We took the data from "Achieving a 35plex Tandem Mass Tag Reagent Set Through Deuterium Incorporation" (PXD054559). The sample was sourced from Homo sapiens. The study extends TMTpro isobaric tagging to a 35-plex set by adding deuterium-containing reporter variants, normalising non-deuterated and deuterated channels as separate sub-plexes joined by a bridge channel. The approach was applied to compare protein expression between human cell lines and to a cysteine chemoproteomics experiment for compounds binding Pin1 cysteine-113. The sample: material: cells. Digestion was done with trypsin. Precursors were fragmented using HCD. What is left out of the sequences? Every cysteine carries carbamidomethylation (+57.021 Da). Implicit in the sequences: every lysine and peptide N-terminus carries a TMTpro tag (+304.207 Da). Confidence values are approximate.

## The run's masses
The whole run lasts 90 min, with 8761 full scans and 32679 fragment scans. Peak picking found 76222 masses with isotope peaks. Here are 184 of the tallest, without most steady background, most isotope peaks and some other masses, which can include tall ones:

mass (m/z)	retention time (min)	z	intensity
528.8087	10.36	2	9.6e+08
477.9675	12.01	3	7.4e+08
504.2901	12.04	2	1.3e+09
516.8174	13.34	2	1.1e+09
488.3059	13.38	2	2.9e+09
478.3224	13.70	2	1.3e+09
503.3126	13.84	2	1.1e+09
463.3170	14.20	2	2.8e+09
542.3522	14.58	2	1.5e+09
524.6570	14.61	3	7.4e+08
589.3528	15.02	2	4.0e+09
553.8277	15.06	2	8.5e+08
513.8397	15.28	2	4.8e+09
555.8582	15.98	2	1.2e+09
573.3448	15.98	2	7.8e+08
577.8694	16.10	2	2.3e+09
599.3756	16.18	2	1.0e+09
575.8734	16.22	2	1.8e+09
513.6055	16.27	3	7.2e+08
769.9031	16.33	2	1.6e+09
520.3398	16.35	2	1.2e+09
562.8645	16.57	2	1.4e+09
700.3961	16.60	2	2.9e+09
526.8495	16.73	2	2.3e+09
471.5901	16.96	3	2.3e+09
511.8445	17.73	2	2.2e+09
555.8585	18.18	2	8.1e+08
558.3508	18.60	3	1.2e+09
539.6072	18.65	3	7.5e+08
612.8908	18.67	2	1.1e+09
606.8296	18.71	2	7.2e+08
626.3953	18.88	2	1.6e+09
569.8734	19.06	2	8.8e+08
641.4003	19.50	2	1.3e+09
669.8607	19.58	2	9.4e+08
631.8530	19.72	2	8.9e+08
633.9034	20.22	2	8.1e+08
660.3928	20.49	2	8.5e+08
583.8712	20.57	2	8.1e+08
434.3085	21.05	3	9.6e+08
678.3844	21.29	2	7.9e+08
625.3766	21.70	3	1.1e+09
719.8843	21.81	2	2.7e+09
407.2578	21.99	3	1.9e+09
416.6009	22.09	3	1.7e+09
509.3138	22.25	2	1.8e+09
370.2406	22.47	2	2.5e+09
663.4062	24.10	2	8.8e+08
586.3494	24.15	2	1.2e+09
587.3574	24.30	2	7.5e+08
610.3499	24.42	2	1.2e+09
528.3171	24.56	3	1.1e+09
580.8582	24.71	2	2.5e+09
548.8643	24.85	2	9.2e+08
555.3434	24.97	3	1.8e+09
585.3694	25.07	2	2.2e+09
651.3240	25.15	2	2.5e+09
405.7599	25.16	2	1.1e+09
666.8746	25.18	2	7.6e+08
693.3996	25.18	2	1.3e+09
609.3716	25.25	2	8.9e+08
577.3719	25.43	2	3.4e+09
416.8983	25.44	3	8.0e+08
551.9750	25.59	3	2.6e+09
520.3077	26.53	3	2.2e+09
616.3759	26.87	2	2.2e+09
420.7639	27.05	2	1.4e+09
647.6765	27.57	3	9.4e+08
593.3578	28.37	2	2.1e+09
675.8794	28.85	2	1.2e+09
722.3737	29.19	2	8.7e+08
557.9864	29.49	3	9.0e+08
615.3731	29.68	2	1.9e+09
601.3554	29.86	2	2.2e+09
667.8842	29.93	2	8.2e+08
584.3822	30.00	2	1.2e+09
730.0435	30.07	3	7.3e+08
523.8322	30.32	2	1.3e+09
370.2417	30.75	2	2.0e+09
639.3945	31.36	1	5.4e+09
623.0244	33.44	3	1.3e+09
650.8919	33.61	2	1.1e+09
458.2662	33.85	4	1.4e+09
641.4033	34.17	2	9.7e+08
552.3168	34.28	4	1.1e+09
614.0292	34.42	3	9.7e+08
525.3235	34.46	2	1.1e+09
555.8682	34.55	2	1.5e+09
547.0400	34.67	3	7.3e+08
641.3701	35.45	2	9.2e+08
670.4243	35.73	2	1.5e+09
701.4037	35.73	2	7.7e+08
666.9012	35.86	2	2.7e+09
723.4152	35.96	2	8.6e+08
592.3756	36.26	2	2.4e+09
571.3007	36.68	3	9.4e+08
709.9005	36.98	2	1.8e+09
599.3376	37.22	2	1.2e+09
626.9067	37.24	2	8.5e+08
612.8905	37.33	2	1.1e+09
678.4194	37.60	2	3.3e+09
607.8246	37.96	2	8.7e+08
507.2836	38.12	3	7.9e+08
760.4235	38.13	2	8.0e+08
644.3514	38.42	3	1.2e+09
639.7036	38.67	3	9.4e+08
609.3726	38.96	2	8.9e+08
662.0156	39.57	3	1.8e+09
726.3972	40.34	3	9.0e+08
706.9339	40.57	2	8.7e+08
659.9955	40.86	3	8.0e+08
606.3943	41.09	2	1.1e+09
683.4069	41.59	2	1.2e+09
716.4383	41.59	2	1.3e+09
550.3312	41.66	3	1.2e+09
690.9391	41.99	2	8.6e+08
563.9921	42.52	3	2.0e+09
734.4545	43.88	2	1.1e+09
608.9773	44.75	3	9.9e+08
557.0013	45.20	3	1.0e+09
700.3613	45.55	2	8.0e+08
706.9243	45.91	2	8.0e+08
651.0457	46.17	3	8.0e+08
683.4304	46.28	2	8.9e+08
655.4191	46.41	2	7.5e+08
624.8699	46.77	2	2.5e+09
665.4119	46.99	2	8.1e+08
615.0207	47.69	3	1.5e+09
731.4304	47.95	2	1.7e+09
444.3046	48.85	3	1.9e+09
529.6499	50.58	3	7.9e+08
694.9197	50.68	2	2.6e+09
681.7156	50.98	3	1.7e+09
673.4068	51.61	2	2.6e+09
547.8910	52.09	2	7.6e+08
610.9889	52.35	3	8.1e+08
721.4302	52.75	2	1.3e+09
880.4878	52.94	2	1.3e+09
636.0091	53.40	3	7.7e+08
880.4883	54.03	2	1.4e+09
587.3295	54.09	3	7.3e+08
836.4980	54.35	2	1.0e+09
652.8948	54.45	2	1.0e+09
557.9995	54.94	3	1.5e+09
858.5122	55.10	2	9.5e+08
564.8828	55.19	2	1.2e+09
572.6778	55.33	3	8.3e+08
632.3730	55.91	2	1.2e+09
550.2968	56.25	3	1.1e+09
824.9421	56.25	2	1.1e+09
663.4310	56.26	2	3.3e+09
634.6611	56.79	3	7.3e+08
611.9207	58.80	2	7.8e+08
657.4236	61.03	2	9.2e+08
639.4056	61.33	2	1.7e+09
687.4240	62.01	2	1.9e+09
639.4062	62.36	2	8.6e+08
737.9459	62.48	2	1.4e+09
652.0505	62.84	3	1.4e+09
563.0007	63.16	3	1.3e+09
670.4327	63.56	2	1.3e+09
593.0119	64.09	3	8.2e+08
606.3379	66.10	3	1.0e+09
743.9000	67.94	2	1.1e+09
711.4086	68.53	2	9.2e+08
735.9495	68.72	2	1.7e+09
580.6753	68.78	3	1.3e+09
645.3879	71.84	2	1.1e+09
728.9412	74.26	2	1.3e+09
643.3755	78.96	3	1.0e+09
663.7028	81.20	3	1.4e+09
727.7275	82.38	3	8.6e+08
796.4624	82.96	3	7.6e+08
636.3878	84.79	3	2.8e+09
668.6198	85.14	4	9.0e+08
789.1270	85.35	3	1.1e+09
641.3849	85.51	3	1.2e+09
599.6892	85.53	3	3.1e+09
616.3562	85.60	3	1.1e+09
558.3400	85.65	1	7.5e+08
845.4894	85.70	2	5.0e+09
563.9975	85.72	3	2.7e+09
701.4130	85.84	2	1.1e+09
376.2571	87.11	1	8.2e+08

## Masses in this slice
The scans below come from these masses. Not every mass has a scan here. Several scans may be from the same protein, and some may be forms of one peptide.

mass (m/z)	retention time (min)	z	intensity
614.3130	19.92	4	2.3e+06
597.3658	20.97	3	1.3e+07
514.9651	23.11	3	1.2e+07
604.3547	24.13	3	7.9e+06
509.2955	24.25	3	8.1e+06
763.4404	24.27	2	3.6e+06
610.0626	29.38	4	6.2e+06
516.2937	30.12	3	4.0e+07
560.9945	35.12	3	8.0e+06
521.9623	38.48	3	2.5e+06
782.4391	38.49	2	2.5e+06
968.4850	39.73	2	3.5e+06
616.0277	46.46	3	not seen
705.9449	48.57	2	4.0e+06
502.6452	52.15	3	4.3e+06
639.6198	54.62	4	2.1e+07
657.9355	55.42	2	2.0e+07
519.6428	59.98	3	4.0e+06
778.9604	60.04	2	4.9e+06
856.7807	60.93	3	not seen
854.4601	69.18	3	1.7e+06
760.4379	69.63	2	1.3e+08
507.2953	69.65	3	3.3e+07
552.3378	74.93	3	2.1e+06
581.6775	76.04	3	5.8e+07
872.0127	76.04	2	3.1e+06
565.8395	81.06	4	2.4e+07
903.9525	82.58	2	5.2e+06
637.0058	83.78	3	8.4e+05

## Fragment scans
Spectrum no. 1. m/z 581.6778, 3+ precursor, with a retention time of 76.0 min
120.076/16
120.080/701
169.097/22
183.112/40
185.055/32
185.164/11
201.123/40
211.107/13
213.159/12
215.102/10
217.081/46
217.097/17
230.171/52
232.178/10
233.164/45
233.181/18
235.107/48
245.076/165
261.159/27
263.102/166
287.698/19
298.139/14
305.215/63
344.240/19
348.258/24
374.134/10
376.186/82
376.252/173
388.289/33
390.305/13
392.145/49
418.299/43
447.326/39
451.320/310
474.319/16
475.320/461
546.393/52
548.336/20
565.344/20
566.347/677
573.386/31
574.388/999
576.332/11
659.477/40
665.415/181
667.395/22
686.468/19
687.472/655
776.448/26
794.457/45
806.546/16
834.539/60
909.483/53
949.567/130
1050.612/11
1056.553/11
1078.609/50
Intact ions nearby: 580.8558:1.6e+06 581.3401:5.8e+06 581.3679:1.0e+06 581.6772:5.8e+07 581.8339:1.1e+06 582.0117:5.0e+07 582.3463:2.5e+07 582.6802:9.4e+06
Best candidate: AVVLFDEVDK
Reliability: very high
Other possibilities: nothing close
Source protein: Mitochondrial disaggregase (CLPB, Q9H078)
Assignments: imm F 120.080, int. VL-28 185.164, int. VL 213.159, int. VD 215.102, int. DE-28 217.081, int. LF-28 233.164, int. FD-28 235.107, int. DE 245.076, int. LF 261.159, int. FD 263.102, cleaved tag 305.215, a1 348.258, int. FDE-18 374.134, int. LFD 376.186, b1 376.252, int. FDE 392.145, a2 447.326, y1 451.320, b2 475.320, a3 546.393, y2-18 548.336, y2 566.347, b3 574.388, a4 659.477, y3 665.415, b4 687.472, y4-18 776.448, y4 794.457, a5 806.546, b5 834.539, y5 909.483, b6 949.567, a7 1050.612, y6 1056.553, b7 1078.609

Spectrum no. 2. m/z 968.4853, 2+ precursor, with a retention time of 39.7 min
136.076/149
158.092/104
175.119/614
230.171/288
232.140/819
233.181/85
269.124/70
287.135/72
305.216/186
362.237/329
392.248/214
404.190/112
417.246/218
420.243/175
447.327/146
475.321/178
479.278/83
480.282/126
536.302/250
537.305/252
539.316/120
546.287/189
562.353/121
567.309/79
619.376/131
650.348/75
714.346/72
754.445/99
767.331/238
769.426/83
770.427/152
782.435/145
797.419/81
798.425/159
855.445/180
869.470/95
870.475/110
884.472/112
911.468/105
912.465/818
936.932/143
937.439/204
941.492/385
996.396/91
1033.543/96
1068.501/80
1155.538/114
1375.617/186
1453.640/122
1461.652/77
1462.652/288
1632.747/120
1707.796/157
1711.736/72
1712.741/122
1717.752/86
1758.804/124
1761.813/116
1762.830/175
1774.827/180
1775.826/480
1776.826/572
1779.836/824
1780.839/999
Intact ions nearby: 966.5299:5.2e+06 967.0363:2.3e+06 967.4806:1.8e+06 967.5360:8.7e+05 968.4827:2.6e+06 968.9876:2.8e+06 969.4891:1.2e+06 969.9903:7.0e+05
Best candidate: GISGYSYTQEELER
Reliability: very high
Other possibilities: nothing close
Source protein: Intraflagellar transport protein 81 homolog (IFT81, Q8WYA0)
Assignments: imm Y 136.076, y1-17 158.092, y1 175.119, y2-17 287.135, cleaved tag 305.216, b1 362.237, y3 417.246, a2 447.327, b2 475.321, y4 546.287, b3 562.353, b4 619.376, a5 754.445, b5 782.435, b6 869.470, y12 1461.652

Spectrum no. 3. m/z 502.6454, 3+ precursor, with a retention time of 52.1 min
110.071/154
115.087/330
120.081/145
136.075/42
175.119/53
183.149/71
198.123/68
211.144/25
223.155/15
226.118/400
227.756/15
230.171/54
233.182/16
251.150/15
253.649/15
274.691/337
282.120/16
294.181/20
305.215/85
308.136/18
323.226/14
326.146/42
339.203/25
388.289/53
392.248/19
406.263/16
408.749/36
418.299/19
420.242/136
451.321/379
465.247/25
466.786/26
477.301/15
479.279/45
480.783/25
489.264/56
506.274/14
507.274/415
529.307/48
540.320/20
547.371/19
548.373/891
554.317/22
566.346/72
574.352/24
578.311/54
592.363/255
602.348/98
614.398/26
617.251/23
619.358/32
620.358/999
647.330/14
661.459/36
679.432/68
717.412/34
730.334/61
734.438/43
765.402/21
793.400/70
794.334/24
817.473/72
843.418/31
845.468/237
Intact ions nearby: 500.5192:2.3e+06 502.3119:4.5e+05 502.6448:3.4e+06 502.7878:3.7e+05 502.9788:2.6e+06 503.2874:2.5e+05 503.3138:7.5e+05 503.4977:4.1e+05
Best candidate: DSLPQLPK
Reliability: very high
Other possibilities: nothing close
Source protein: TBC1 domain family member 7 (TBC1D7, Q9P0N9)
Assignments: int. LP-28 183.149, int. PQ-28 198.123, int. LP 211.144, int. PQ 226.118, y2^2 274.691, cleaved tag 305.215, int. LPQ 339.203, a1 392.248, b1 420.242, y1 451.321, a2 479.279, b2-18 489.264, b2 507.274, y2 548.373, a3 592.363, b3-18 602.348, b3 620.358, y3 661.459, b4 717.412, a5 817.473, b5 845.468

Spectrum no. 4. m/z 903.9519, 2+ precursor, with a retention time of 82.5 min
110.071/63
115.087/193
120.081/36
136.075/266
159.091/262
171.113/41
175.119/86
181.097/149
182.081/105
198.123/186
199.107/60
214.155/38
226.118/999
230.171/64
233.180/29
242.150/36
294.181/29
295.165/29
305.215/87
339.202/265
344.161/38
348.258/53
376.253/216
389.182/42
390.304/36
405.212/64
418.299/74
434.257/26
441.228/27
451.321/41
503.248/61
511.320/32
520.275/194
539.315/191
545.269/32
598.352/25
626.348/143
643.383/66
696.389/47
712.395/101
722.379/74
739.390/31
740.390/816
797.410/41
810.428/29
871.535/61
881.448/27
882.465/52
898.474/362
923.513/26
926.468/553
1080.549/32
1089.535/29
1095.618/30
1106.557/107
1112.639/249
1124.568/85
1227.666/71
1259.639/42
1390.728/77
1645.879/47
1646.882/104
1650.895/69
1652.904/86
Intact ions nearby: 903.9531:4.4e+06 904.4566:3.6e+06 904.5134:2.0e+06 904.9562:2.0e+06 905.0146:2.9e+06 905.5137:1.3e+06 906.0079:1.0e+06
Best candidate: AYSNWPTYPQLY
Reliability: very high
Other possibilities: nothing close
Source protein: Glutaredoxin-3 (GLRX3, O76003)
Assignments: imm Y 136.075, imm W 159.091, int. PT-28 171.113, int. PT-18 181.097, y1 182.081, int. PQ-28 198.123, int. PT 199.107, int. QL-28 214.155, int. PQ 226.118, int. QL 242.150, y2 295.165, cleaved tag 305.215, int. PQL 339.202, a1 348.258, b1 376.253, int. YPQ 389.182, y3-18 405.212, y4-17 503.248, a2 511.320, y4 520.275, b2 539.315, a3 598.352, b3 626.348, a4 712.395, b4-18 722.379, b4 740.390, y7 881.448, a5 898.474, b5 926.468, b7-18 1106.557, b7 1124.568

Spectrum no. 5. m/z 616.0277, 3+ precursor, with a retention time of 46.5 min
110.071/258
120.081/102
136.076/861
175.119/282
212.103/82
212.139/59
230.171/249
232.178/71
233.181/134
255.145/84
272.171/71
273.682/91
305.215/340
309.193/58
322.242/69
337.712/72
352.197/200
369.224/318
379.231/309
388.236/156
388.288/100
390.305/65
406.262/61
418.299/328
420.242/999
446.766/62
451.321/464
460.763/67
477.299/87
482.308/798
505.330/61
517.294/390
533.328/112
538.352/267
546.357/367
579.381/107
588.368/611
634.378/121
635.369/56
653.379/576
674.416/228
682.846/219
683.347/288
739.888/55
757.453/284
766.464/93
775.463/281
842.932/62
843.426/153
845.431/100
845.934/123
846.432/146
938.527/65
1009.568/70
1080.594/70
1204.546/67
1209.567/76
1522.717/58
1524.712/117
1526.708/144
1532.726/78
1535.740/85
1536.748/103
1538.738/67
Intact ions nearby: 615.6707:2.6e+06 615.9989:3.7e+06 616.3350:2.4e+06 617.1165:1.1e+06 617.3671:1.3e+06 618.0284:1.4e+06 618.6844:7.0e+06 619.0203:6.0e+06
Best candidate: LQQTYAALN(+0.98)SK
Reliability: high
Other possibilities: nothing close
Source protein: Ras GTPase-activating-like protein IQGAP1 (IQGAP1, P46940)
Assignments: imm Y 136.076, cleaved tag 305.215, a1 390.305, b1 418.299, y1 451.321, y2 538.352, b2 546.357, y3-18 635.369, y3 653.379, b3 674.416, b4-18 757.453, y4 766.464, b4 775.463, b5 938.527, b6 1009.568, b7 1080.594

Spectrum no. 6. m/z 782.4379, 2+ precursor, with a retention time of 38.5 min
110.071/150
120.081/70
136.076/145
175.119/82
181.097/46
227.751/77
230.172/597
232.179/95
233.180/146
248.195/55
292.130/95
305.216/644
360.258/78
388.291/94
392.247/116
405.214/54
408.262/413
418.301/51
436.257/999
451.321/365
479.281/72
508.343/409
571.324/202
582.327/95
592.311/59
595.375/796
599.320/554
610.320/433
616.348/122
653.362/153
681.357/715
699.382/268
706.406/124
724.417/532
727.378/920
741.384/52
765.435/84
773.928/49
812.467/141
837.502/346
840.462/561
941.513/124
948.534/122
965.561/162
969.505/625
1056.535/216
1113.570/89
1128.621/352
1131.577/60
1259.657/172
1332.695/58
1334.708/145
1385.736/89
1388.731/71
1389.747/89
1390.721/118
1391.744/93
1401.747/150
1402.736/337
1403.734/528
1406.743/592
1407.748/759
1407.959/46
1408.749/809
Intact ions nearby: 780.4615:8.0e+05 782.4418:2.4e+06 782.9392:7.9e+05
Best candidate: MYQLESGK
Reliability: very high
Other possibilities: nothing close
Source protein: TBC1 domain family member 7 (TBC1D7, Q9P0N9)
Assignments: imm Y 136.076, int. YQ 292.130, cleaved tag 305.216, int. YQL 405.214, a1 408.262, b1 436.257, y1 451.321, y2 508.343, a2 571.324, y3 595.375, b2 599.320, a3 699.382, y4-18 706.406, y4 724.417, b3 727.378, parent-17^2 773.928, a4 812.467, y5 837.502, b4 840.462, a5 941.513, y6-17 948.534, y6 965.561, b5 969.505, b6 1056.535, y7 1128.621

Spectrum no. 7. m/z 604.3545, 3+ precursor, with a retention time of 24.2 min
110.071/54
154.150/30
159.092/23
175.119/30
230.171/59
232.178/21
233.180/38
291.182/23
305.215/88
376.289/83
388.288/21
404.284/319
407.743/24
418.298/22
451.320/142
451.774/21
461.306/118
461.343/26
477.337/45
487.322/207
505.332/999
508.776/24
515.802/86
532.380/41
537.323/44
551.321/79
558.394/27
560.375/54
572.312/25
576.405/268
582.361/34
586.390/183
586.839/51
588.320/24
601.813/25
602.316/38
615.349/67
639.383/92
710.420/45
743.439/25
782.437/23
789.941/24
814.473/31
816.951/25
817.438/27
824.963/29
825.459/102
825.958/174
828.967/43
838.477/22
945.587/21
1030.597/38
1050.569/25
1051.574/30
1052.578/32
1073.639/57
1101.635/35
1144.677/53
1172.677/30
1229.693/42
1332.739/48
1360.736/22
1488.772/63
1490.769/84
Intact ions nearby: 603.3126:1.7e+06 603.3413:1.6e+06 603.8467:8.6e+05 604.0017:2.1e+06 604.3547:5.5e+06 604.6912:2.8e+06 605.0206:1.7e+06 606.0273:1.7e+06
Best candidate: LRGEAAAGAAGMK
Reliability: very high
Other possibilities: nothing close
Source protein: Kinesin light chain 3 (KLC3, Q6P597)
Assignments: cleaved tag 305.215, b5-17^2 407.743, b1 418.298, y1 451.320, b6^2 451.774, b8^2 515.802, b9^2 551.321, y2 582.361, b10^2 586.839, b11^2 615.349, y3 639.383, y4 710.420, b4-17 743.439, b5-17 814.473, y6 838.477, b8 1030.597, a9 1073.639, b9 1101.635, a10 1144.677, b10 1172.677, b11 1229.693, a12 1332.739, b12 1360.736

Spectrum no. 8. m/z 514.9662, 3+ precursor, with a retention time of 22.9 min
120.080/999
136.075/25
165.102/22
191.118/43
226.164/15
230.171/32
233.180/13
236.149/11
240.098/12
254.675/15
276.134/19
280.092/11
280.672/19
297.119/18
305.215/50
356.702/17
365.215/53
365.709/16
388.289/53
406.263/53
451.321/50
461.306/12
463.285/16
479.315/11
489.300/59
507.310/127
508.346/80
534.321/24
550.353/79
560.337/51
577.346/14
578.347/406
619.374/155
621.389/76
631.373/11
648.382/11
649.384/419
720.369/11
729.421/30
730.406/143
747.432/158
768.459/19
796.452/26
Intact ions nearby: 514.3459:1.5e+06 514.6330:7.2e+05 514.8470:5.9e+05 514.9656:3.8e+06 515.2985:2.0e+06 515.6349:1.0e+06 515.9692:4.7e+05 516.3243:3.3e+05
Best candidate: TTAAFQQ(-17.03)GK
Reliability: very low
Other possibilities: TTAAFQ(-17.03)QGK (very low)
Positional isomers that this scan does not fully resolve.
Source protein: U1 small nuclear ribonucleoprotein C (SNRPC, P09234), if the peptide is right
Assignments for the leading candidate: imm F 120.080, y1^2 226.164, int. QQ(-17.03) 240.098, y2^2 254.675, int. FQ 276.134, int. QQ(-17.03)G 297.119, cleaved tag 305.215, y4-17^2 365.709, b1 406.263, y1 451.321, a2 479.315, b2-18 489.300, b2 507.310, y2 508.346, a3 550.353, b3-18 560.337, b3 578.347, y3 619.374, a4 621.389, b4-18 631.373, b4 649.384, y4-18 729.421, y4-17 730.406, y4 747.432, a5 768.459, b5 796.452

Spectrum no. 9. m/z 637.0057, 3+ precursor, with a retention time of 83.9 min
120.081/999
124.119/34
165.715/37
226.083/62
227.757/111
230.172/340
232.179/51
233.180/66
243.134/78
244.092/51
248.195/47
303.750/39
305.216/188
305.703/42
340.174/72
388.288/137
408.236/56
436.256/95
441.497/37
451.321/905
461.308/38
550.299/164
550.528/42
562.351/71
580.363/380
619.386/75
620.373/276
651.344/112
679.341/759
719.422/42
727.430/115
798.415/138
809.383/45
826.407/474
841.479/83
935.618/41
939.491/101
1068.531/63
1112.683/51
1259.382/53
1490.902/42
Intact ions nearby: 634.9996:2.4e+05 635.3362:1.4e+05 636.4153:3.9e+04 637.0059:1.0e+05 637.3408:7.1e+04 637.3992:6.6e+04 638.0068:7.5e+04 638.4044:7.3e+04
Best candidate: MNEFLENFEK
Reliability: very high
Other possibilities: nothing close
Source protein: Protein NipSnap homolog 3A (NIPSNAP3A, Q9UFN0)
Assignments: imm F 120.081, int. NE-18 226.083, int. LE 243.134, int. NE 244.092, cleaved tag 305.216, b1 436.256, y1 451.321, b2 550.299, y2-18 562.351, y2 580.363, a3 651.344, b3 679.341, y3 727.430, a4 798.415, b4-17 809.383, b4 826.407, y4 841.479, b5 939.491, b6 1068.531

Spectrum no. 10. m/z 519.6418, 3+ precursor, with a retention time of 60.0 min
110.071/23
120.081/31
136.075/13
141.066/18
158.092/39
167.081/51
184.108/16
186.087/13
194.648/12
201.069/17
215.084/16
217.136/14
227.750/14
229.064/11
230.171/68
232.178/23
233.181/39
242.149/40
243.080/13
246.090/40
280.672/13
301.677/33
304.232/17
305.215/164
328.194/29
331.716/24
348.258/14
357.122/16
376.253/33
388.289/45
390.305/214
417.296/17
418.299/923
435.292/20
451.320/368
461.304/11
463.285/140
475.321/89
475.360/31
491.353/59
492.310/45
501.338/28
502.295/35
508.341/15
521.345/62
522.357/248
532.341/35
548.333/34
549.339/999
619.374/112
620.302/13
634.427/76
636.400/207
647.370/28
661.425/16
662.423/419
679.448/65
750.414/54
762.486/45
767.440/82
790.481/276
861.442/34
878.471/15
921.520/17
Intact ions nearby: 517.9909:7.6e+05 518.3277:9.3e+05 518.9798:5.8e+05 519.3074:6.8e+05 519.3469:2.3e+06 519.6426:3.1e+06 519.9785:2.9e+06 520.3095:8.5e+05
Best candidate: LMLQMNAK
Reliability: very high
Other possibilities: nothing close
Source protein: M-phase phosphoprotein 6 (MPHOSPH6, Q99547)
Assignments: int. NA-28 158.092, int. NA 186.087, int. LQ 242.149, int. MN 246.090, cleaved tag 305.215, a1 390.305, b1 418.299, y1 451.320, a2 521.345, y2 522.357, b2 549.339, y3-17 619.374, a3 634.427, y3 636.400, b3 662.423, y4-17 750.414, a4 762.486, y4 767.440, b4 790.481, y5-17 878.471, b5 921.520

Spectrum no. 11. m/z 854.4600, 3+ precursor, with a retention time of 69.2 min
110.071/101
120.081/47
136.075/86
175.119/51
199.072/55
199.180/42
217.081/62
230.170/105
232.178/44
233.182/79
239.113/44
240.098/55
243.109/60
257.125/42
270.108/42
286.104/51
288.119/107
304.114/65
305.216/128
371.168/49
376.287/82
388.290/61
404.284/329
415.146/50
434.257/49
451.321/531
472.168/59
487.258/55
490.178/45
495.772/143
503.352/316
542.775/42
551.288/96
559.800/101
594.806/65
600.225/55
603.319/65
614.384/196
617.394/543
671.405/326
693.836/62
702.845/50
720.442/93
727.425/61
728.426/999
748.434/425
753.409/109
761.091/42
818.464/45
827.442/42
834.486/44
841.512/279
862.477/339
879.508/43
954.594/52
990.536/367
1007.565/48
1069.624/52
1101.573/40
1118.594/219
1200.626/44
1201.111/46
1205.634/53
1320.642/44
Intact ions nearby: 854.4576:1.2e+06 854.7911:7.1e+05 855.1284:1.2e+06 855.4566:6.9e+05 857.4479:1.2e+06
Best candidate: VVNMNQQSDTADLLGGYK
Reliability: very high
Other possibilities: nothing close
Source protein: Midasin (MDN1, Q9NU22)
Assignments: imm Y 136.075, int. DT-18 199.072, int. DT 217.081, int. NQ 243.109, int. QQ 257.125, int. DTA-18 270.108, int. SDT-18 286.104, int. DTA 288.119, int. SDT 304.114, cleaved tag 305.216, int. NQQ 371.168, a1 376.287, b1 404.284, y1 451.321, b2 503.352, y2 614.384, b3 617.394, y3 671.405, a4 720.442, y4 728.426, b4 748.434, a5 834.486, y5 841.512, b5 862.477, y6 954.594, b6 990.536, y7 1069.624, b7-17 1101.573, b7 1118.594, b8 1205.634, b9 1320.642

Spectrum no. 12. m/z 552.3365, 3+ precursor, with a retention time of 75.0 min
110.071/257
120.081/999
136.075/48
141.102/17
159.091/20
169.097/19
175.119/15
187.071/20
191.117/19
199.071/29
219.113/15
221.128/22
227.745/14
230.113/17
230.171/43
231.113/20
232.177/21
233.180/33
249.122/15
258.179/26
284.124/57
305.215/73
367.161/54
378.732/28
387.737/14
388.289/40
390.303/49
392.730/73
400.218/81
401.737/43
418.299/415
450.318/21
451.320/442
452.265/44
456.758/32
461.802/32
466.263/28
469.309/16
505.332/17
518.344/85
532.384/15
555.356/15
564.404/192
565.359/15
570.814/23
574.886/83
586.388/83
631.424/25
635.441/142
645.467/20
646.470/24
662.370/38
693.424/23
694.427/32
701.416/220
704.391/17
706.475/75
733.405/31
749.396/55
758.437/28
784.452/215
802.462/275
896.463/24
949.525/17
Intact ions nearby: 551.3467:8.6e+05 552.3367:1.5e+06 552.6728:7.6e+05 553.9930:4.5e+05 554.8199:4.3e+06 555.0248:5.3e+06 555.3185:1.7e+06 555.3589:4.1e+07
Best candidate: IPADTFAALK
Reliability: very high
Other possibilities: nothing close
Source protein: Ras GTPase-activating-like protein IQGAP1 (IQGAP1, P46940)
Assignments: imm F 120.081, int. PA-28 141.102, int. PA 169.097, int. AD 187.071, int. FA-28 191.117, int. FA 219.113, int. TF-28 221.128, int. TF-18 231.113, int. TF 249.122, int. PAD 284.124, cleaved tag 305.215, a1 390.303, b1 418.299, y1 451.320, y2 564.404, b3 586.388, y3 635.441, b4 701.416, y4 706.475, b5-18 784.452, b5 802.462, b6 949.525

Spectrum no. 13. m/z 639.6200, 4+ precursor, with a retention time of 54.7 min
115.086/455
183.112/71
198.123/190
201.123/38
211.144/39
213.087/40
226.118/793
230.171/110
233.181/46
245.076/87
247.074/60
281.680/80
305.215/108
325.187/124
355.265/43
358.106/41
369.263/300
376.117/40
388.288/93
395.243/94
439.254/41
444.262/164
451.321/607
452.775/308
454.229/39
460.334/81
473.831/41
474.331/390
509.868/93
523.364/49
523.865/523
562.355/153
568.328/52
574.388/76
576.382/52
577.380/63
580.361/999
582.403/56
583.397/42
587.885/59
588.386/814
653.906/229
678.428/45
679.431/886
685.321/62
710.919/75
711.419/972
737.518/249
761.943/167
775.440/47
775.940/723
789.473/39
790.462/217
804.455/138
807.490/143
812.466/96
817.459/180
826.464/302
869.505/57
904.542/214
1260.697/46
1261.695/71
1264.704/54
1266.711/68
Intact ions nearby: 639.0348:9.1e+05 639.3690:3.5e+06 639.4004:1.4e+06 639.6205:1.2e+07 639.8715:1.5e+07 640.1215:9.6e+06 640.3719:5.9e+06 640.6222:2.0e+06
Best candidate: KPLVEMDETPQVEK
Reliability: very high
Other possibilities: nothing close
Source protein: Integrator complex subunit 13 (INTS13, Q9NVM9)
Assignments: int. PQ-28 198.123, int. PL 211.144, int. PQ 226.118, int. DE 245.076, int. MD 247.074, y2-18^2 281.680, cleaved tag 305.215, int. PQV 325.187, int. EMD-18 358.106, b1^2 369.263, int. EMD 376.117, y4-18^2 395.243, int. PLVE 439.254, y5-17^2 444.262, y1 451.321, y5^2 452.775, int. PQVE 454.229, b3^2 474.331, b4^2 523.865, y2-18 562.355, y2 580.361, b5^2 588.386, b6^2 653.906, y3 679.431, int. PLVEMD 685.321, b7^2 711.419, b1 737.518, b8^2 775.940, y4-18 789.473, y4-17 790.462, y4 807.490, b9-18^2 817.459, b9^2 826.464, y5 904.542

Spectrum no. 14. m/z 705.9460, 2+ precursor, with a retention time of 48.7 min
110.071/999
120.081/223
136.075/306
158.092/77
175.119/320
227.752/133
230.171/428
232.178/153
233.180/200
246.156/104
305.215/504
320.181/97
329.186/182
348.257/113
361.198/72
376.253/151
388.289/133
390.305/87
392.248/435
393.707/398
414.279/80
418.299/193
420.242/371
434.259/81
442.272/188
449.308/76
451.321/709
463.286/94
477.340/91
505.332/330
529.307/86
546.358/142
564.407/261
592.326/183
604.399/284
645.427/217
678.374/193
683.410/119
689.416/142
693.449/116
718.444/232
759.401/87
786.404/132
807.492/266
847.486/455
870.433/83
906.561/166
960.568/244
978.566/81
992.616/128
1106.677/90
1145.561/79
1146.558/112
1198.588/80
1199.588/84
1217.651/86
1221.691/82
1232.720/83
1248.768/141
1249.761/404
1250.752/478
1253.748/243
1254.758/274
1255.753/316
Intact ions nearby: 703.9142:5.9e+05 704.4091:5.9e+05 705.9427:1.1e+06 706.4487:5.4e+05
Best candidate: SIVNELK
Reliability: high
Other possibilities: nothing close
Source protein: Centrosomal protein of 89 kDa (CEP89, Q96ST8)
Assignments: cleaved tag 305.215, b1 392.248, y1 451.321, a2 477.340, b2 505.332, y2 564.407, b3 604.399, y3 693.449, b4 718.444, y4 807.492, b5 847.486, y5 906.561, b6 960.568

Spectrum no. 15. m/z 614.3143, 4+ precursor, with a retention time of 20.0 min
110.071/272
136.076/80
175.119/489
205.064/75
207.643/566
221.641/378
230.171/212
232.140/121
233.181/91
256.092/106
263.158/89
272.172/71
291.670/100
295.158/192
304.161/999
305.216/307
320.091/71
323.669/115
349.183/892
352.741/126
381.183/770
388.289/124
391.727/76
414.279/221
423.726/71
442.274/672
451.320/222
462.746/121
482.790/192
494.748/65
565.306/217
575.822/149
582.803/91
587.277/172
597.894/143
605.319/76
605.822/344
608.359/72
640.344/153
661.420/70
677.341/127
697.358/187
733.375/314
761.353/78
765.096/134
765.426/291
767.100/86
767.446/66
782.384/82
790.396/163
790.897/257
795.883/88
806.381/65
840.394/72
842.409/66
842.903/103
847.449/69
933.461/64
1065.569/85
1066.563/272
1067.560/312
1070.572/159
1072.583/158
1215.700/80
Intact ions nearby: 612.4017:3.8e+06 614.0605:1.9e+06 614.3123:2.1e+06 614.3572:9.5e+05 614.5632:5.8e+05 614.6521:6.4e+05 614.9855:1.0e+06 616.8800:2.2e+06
Best candidate: HM(+15.99)GDLNGEEADKLDER with an M+1 precursor
Reliability: very high
Other possibilities: nothing close
Source protein: Midasin (MDN1, Q9NU22)
Assignments: imm H 110.071, y1 175.119, int. M(+15.99)G 205.064, b1^2 221.641, b2^2 295.158, y2 304.161, cleaved tag 305.216, int. M(+15.99)GD 320.091, b3^2 323.669, b4^2 381.183, a1 414.279, b1 442.274, y5^2 482.790, b6^2 494.748, y7^2 575.822, y8^2 640.344, int. DKL 661.420, b4-64 697.358, y10^2 733.375, b4 761.353, y11^2 790.396, y11^2 M+1 790.897

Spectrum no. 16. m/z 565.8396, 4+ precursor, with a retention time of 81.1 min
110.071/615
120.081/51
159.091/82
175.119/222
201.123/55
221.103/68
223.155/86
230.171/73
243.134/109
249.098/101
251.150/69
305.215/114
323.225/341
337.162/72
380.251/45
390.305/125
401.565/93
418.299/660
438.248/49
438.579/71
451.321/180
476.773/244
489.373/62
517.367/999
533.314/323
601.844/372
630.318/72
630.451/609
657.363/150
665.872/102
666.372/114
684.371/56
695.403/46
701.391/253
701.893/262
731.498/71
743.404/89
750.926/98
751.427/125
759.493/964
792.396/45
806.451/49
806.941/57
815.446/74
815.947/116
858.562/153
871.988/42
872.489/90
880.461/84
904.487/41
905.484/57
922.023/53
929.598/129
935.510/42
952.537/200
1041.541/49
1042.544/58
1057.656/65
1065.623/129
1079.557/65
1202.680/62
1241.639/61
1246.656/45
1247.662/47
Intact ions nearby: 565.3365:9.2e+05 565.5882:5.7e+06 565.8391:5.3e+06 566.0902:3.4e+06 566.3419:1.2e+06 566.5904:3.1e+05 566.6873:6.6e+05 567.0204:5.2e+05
Best candidate: no peptide assigned

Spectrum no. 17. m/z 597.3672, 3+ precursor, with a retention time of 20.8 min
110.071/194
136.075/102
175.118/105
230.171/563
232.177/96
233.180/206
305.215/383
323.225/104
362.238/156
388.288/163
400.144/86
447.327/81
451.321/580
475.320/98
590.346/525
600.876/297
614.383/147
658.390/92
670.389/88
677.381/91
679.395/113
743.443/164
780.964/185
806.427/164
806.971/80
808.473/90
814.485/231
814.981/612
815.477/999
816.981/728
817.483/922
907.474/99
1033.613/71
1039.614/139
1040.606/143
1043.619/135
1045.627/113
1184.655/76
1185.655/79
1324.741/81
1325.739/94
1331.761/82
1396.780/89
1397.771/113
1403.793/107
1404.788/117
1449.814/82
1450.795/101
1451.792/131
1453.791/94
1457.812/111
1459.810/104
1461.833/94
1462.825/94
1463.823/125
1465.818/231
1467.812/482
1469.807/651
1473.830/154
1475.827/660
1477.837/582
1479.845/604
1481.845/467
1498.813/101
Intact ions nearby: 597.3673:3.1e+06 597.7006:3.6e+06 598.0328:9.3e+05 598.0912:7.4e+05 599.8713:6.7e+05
Best candidate: GLDSETKK
Reliability: very high
Other possibilities: nothing close
Source protein: M-phase phosphoprotein 6 (MPHOSPH6, Q99547)
Assignments: cleaved tag 305.215, b1 362.238, a2 447.327, y1 451.321, b2 475.320, b3 590.346, y5^2 600.876, y6^2 658.390, b7^2 670.389, b4 677.381, b5 806.427, b6 907.474

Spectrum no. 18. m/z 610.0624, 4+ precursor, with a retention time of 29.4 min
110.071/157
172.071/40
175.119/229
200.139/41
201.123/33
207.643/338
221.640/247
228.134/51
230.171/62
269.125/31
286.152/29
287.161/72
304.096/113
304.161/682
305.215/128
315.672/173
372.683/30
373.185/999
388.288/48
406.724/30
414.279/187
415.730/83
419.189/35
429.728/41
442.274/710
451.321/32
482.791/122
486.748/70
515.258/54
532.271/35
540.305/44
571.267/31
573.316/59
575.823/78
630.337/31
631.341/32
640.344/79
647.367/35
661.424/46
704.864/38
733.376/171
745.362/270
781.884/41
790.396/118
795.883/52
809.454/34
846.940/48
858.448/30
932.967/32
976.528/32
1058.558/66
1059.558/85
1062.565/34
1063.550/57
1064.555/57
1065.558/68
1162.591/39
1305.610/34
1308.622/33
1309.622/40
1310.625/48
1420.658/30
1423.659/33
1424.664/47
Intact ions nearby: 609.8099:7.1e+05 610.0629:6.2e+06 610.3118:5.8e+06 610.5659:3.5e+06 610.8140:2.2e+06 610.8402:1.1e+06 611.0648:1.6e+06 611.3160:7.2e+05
Best candidate: HMGDLNGEEADKLDER
Reliability: very high
Other possibilities: nothing close
Source protein: Midasin (MDN1, Q9NU22)
Assignments: imm H 110.071, int. NG 172.071, y1 175.119, int. LN-28 200.139, b1^2 221.640, int. LN 228.134, y2-18 286.152, b2^2 287.161, int. MGD 304.096, y2 304.161, cleaved tag 305.215, b3^2 315.672, b4^2 373.185, a1 414.279, y3 419.189, b5^2 429.728, b1 442.274, y5^2 482.791, b6^2 486.748, b7^2 515.258, y4 532.271, y6^2 540.305, b8-17^2 571.267, b2 573.316, y7^2 575.823, b3 630.337, y8-18^2 631.341, y8^2 640.344, int. DKL 661.424, y9^2 704.864, y10^2 733.376, b4 745.362, y11-17^2 781.884, y11^2 790.396, y12^2 846.940, b5 858.448, y14^2 932.967, y6-17 1062.565

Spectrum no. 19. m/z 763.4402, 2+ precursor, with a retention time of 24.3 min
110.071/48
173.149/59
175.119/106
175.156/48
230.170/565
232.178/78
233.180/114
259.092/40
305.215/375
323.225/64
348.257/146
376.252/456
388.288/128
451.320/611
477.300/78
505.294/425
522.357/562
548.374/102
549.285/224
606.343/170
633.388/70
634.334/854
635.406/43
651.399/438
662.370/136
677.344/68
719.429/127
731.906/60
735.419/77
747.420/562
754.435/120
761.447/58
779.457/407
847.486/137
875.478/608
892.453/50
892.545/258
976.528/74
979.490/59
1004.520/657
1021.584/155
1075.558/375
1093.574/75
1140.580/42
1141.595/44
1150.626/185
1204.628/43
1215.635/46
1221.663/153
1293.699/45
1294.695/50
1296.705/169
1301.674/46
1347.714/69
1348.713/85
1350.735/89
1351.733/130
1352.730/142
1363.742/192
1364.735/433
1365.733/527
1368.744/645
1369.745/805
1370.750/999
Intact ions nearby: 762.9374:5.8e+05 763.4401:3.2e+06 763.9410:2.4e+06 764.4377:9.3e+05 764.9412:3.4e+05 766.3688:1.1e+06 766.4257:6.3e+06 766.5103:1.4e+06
Best candidate: AEELQEAK
Reliability: very high
Other possibilities: nothing close
Source protein: Intraflagellar transport protein 81 homolog (IFT81, Q8WYA0)
Assignments: int. EE 259.092, cleaved tag 305.215, a1 348.257, b1 376.252, y1 451.320, a2 477.300, b2 505.294, y2 522.357, a3 606.343, y3-18 633.388, b3 634.334, y3 651.399, a4 719.429, b4 747.420, parent-18^2 754.435, y4-18 761.447, y4 779.457, a5 847.486, b5 875.478, y5 892.545, a6 976.528, b6 1004.520, y6 1021.584, b7 1075.558, y7 1150.626
Likely also present: DELTESPK, 2+, precursor 763.93. Ions: y2 548.374, b2 549.285, y3 635.406, b3 662.370, b5 892.453, b6 979.490

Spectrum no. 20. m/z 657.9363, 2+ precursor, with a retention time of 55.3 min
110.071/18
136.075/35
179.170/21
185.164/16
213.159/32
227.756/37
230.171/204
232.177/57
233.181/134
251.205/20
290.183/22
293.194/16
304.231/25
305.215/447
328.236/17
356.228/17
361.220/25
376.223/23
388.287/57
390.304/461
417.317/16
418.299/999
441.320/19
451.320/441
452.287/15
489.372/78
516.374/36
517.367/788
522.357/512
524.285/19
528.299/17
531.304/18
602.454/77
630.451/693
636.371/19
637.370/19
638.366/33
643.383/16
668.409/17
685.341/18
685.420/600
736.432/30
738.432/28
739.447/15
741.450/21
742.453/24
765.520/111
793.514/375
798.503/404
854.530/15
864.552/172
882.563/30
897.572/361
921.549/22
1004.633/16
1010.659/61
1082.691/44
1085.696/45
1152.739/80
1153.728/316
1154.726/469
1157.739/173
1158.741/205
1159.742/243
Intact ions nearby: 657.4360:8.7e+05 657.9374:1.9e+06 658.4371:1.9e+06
Best candidate: no confident match

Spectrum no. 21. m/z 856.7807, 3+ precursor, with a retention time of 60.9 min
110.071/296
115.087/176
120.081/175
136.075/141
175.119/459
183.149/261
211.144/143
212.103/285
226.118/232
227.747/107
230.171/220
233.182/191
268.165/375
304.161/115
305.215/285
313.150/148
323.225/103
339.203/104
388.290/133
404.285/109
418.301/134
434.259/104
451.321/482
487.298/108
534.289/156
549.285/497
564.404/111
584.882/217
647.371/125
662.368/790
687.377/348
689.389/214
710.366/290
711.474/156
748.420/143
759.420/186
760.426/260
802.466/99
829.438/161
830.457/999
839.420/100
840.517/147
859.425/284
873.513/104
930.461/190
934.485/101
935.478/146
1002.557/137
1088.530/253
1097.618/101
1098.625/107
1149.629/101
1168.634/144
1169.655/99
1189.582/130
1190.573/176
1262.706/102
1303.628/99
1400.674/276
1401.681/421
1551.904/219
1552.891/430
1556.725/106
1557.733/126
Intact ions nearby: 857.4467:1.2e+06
Best candidate: EDLPAPLGAPNTGTAGDAEQALR
Reliability: very high
Other possibilities: nothing close
Source protein: Kinesin light chain 3 (KLC3, Q6P597)
Assignments: y1 175.119, int. GAP 226.118, int. PLG 268.165, cleaved tag 305.215, int. PNT 313.150, int. APLG 339.203, b1 434.259, y4 487.298, b2 549.285, b3 662.368, y6 687.377, b4 759.420, a5 802.466, b5 830.457, y8 859.425, y9 930.461, y11 1088.530, b8 1097.618, b8 M+1 1098.625, y12 1189.582, y13 1303.628, y14 1400.674, y14 M+1 1401.681
Likely also present: GQAQAIEFLK, 2+, precursor 857.01. Ions: y1 451.321, y2 564.404, b4 689.389, y3 711.474, b5 760.426, y4 840.517, b6 873.513, b7 1002.557, b8 1149.629, b9 1262.706

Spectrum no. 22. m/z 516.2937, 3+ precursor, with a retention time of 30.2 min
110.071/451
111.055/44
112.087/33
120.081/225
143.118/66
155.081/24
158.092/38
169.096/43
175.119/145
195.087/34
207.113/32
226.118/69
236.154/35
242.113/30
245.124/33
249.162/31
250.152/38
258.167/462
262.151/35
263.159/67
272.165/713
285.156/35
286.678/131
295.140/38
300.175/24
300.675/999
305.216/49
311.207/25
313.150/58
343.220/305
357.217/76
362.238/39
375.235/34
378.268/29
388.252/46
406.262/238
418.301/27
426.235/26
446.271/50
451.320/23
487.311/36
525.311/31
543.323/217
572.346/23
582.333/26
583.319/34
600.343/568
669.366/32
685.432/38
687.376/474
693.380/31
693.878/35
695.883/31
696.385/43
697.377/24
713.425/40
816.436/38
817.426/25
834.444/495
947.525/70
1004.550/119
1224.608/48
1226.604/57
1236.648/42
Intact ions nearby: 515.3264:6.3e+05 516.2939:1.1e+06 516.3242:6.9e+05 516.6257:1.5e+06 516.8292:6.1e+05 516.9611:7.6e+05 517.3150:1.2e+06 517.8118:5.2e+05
Best candidate: THGIFSGPAISR
Reliability: very high
Other possibilities: nothing close
Source protein: Ribose-phosphate pyrophosphokinase 1 (PRPS1, P60891) (or a close relative)
Assignments: imm H 110.071, imm R-17 112.087, imm F 120.081, int. GP 155.081, y1-17 158.092, int. PA 169.096, y1 175.119, int. HG 195.087, int. GPA 226.118, int. SGP 242.113, y2-17 245.124, y2 262.151, b2-18^2 263.159, b2^2 272.165, b3^2 300.675, cleaved tag 305.216, int. SGPA 313.150, b4^2 357.217, y3 375.235, a1 378.268, b1 406.262, y4 446.271, b2-18 525.311, b2 543.323, a3 572.346, b3-18 582.333, y6-17 583.319, b3 600.343, y7-18 669.366, a4 685.432, y7 687.376, b4 713.425, y8-18 816.436, y8-17 817.426, y8 834.444, b6 947.525, b7 1004.550

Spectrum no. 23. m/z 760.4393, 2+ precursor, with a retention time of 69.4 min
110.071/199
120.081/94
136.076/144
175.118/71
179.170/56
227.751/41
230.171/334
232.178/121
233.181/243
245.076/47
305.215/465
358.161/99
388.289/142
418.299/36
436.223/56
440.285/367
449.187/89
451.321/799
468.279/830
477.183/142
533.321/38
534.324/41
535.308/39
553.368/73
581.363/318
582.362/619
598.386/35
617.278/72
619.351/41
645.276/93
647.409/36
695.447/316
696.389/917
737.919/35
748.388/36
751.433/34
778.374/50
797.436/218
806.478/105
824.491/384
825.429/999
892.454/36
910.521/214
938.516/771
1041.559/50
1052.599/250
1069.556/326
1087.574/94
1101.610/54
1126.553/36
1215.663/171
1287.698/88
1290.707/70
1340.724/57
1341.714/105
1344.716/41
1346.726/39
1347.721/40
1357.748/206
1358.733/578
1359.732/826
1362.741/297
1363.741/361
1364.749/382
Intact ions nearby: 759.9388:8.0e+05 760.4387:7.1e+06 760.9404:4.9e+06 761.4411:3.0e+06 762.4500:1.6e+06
Best candidate: YLDELMK
Reliability: very high
Other possibilities: nothing close
Source protein: Ras GTPase-activating-like protein IQGAP1 (IQGAP1, P46940)
Assignments: imm Y 136.076, int. DE 245.076, cleaved tag 305.215, int. LDE 358.161, a1 440.285, y1 451.321, b1 468.279, a2 553.368, b2 581.363, y2 582.362, y3 695.447, b3 696.389, parent-18^2 751.433, a4 797.436, y4-18 806.478, y4 824.491, b4 825.429, a5 910.521, b5 938.516, a6 1041.559, y6 1052.599, b6 1069.556

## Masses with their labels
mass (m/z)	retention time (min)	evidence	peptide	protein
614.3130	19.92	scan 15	HM(+15.99)GDLNGEEADKLDER with an M+1 precursor	MDN1
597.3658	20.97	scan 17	GLDSETKK	MPHOSPH6
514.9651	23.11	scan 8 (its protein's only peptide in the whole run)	TTAAFQQ(-17.03)GK (only a guess)	SNRPC, if the peptide is right (rests on one peptide)
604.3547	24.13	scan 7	LRGEAAAGAAGMK	KLC3
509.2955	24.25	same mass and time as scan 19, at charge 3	AEELQEAK	IFT81
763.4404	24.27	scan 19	AEELQEAK	IFT81
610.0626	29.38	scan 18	HMGDLNGEEADKLDER	MDN1
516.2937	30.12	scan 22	THGIFSGPAISR	PRPS1 (or a close relative)
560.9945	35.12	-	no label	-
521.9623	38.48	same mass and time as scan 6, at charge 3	MYQLESGK	TBC1D7
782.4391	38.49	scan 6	MYQLESGK	TBC1D7
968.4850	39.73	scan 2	GISGYSYTQEELER	IFT81
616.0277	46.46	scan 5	LQQTYAALN(+0.98)SK	IQGAP1
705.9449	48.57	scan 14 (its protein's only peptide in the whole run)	SIVNELK	CEP89 (rests on one peptide)
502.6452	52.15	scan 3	DSLPQLPK	TBC1D7
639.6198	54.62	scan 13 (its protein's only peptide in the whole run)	KPLVEMDETPQVEK	INTS13 (rests on one peptide)
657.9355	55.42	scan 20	no label	-
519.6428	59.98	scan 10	LMLQMNAK	MPHOSPH6
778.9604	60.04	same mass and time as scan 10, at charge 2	LMLQMNAK	MPHOSPH6
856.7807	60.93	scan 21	EDLPAPLGAPNTGTAGDAEQALR	KLC3
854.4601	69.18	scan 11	VVNMNQQSDTADLLGGYK	MDN1
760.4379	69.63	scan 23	YLDELMK	IQGAP1
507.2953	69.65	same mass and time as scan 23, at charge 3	YLDELMK	IQGAP1
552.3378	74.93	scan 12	IPADTFAALK	IQGAP1
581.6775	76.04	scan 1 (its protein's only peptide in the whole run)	AVVLFDEVDK	CLPB (rests on one peptide)
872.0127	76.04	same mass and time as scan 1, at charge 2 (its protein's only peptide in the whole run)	AVVLFDEVDK	CLPB (rests on one peptide)
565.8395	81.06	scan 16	no label	-
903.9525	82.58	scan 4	AYSNWPTYPQLY	GLRX3
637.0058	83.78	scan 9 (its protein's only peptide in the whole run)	MNEFLENFEK	NIPSNAP3A (rests on one peptide)

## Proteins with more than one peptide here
- Scans 2 and 19: 2 peptides of Intraflagellar transport protein 81 homolog (IFT81, Q8WYA0). These scans cover residues 359-366 and 454-467 of its 676 residues.
- Scans 3 and 6: 2 peptides of TBC1 domain family member 7 (TBC1D7, Q9P0N9). These scans cover residues 111-118 and 168-175 of its 293 residues.
- Scans 5, 12 and 23: 3 peptides of Ras GTPase-activating-like protein IQGAP1 (IQGAP1, P46940). These scans cover residues 232-241, 497-503 and 1506-1516 of its 1657 residues.
- Scans 7 and 21: 2 peptides of Kinesin light chain 3 (KLC3, Q6P597). These scans cover residues 405-427 and 450-462 of its 504 residues.
- Scans 10 and 17: 2 peptides of M-phase phosphoprotein 6 (MPHOSPH6, Q99547). These scans cover residues 22-29 and 87-94 of its 160 residues.
- Scans 11, 15 and 18: 2 peptides of Midasin (MDN1, Q9NU22). These scans cover residues 700-717 and 4762-4777 of its 5596 residues.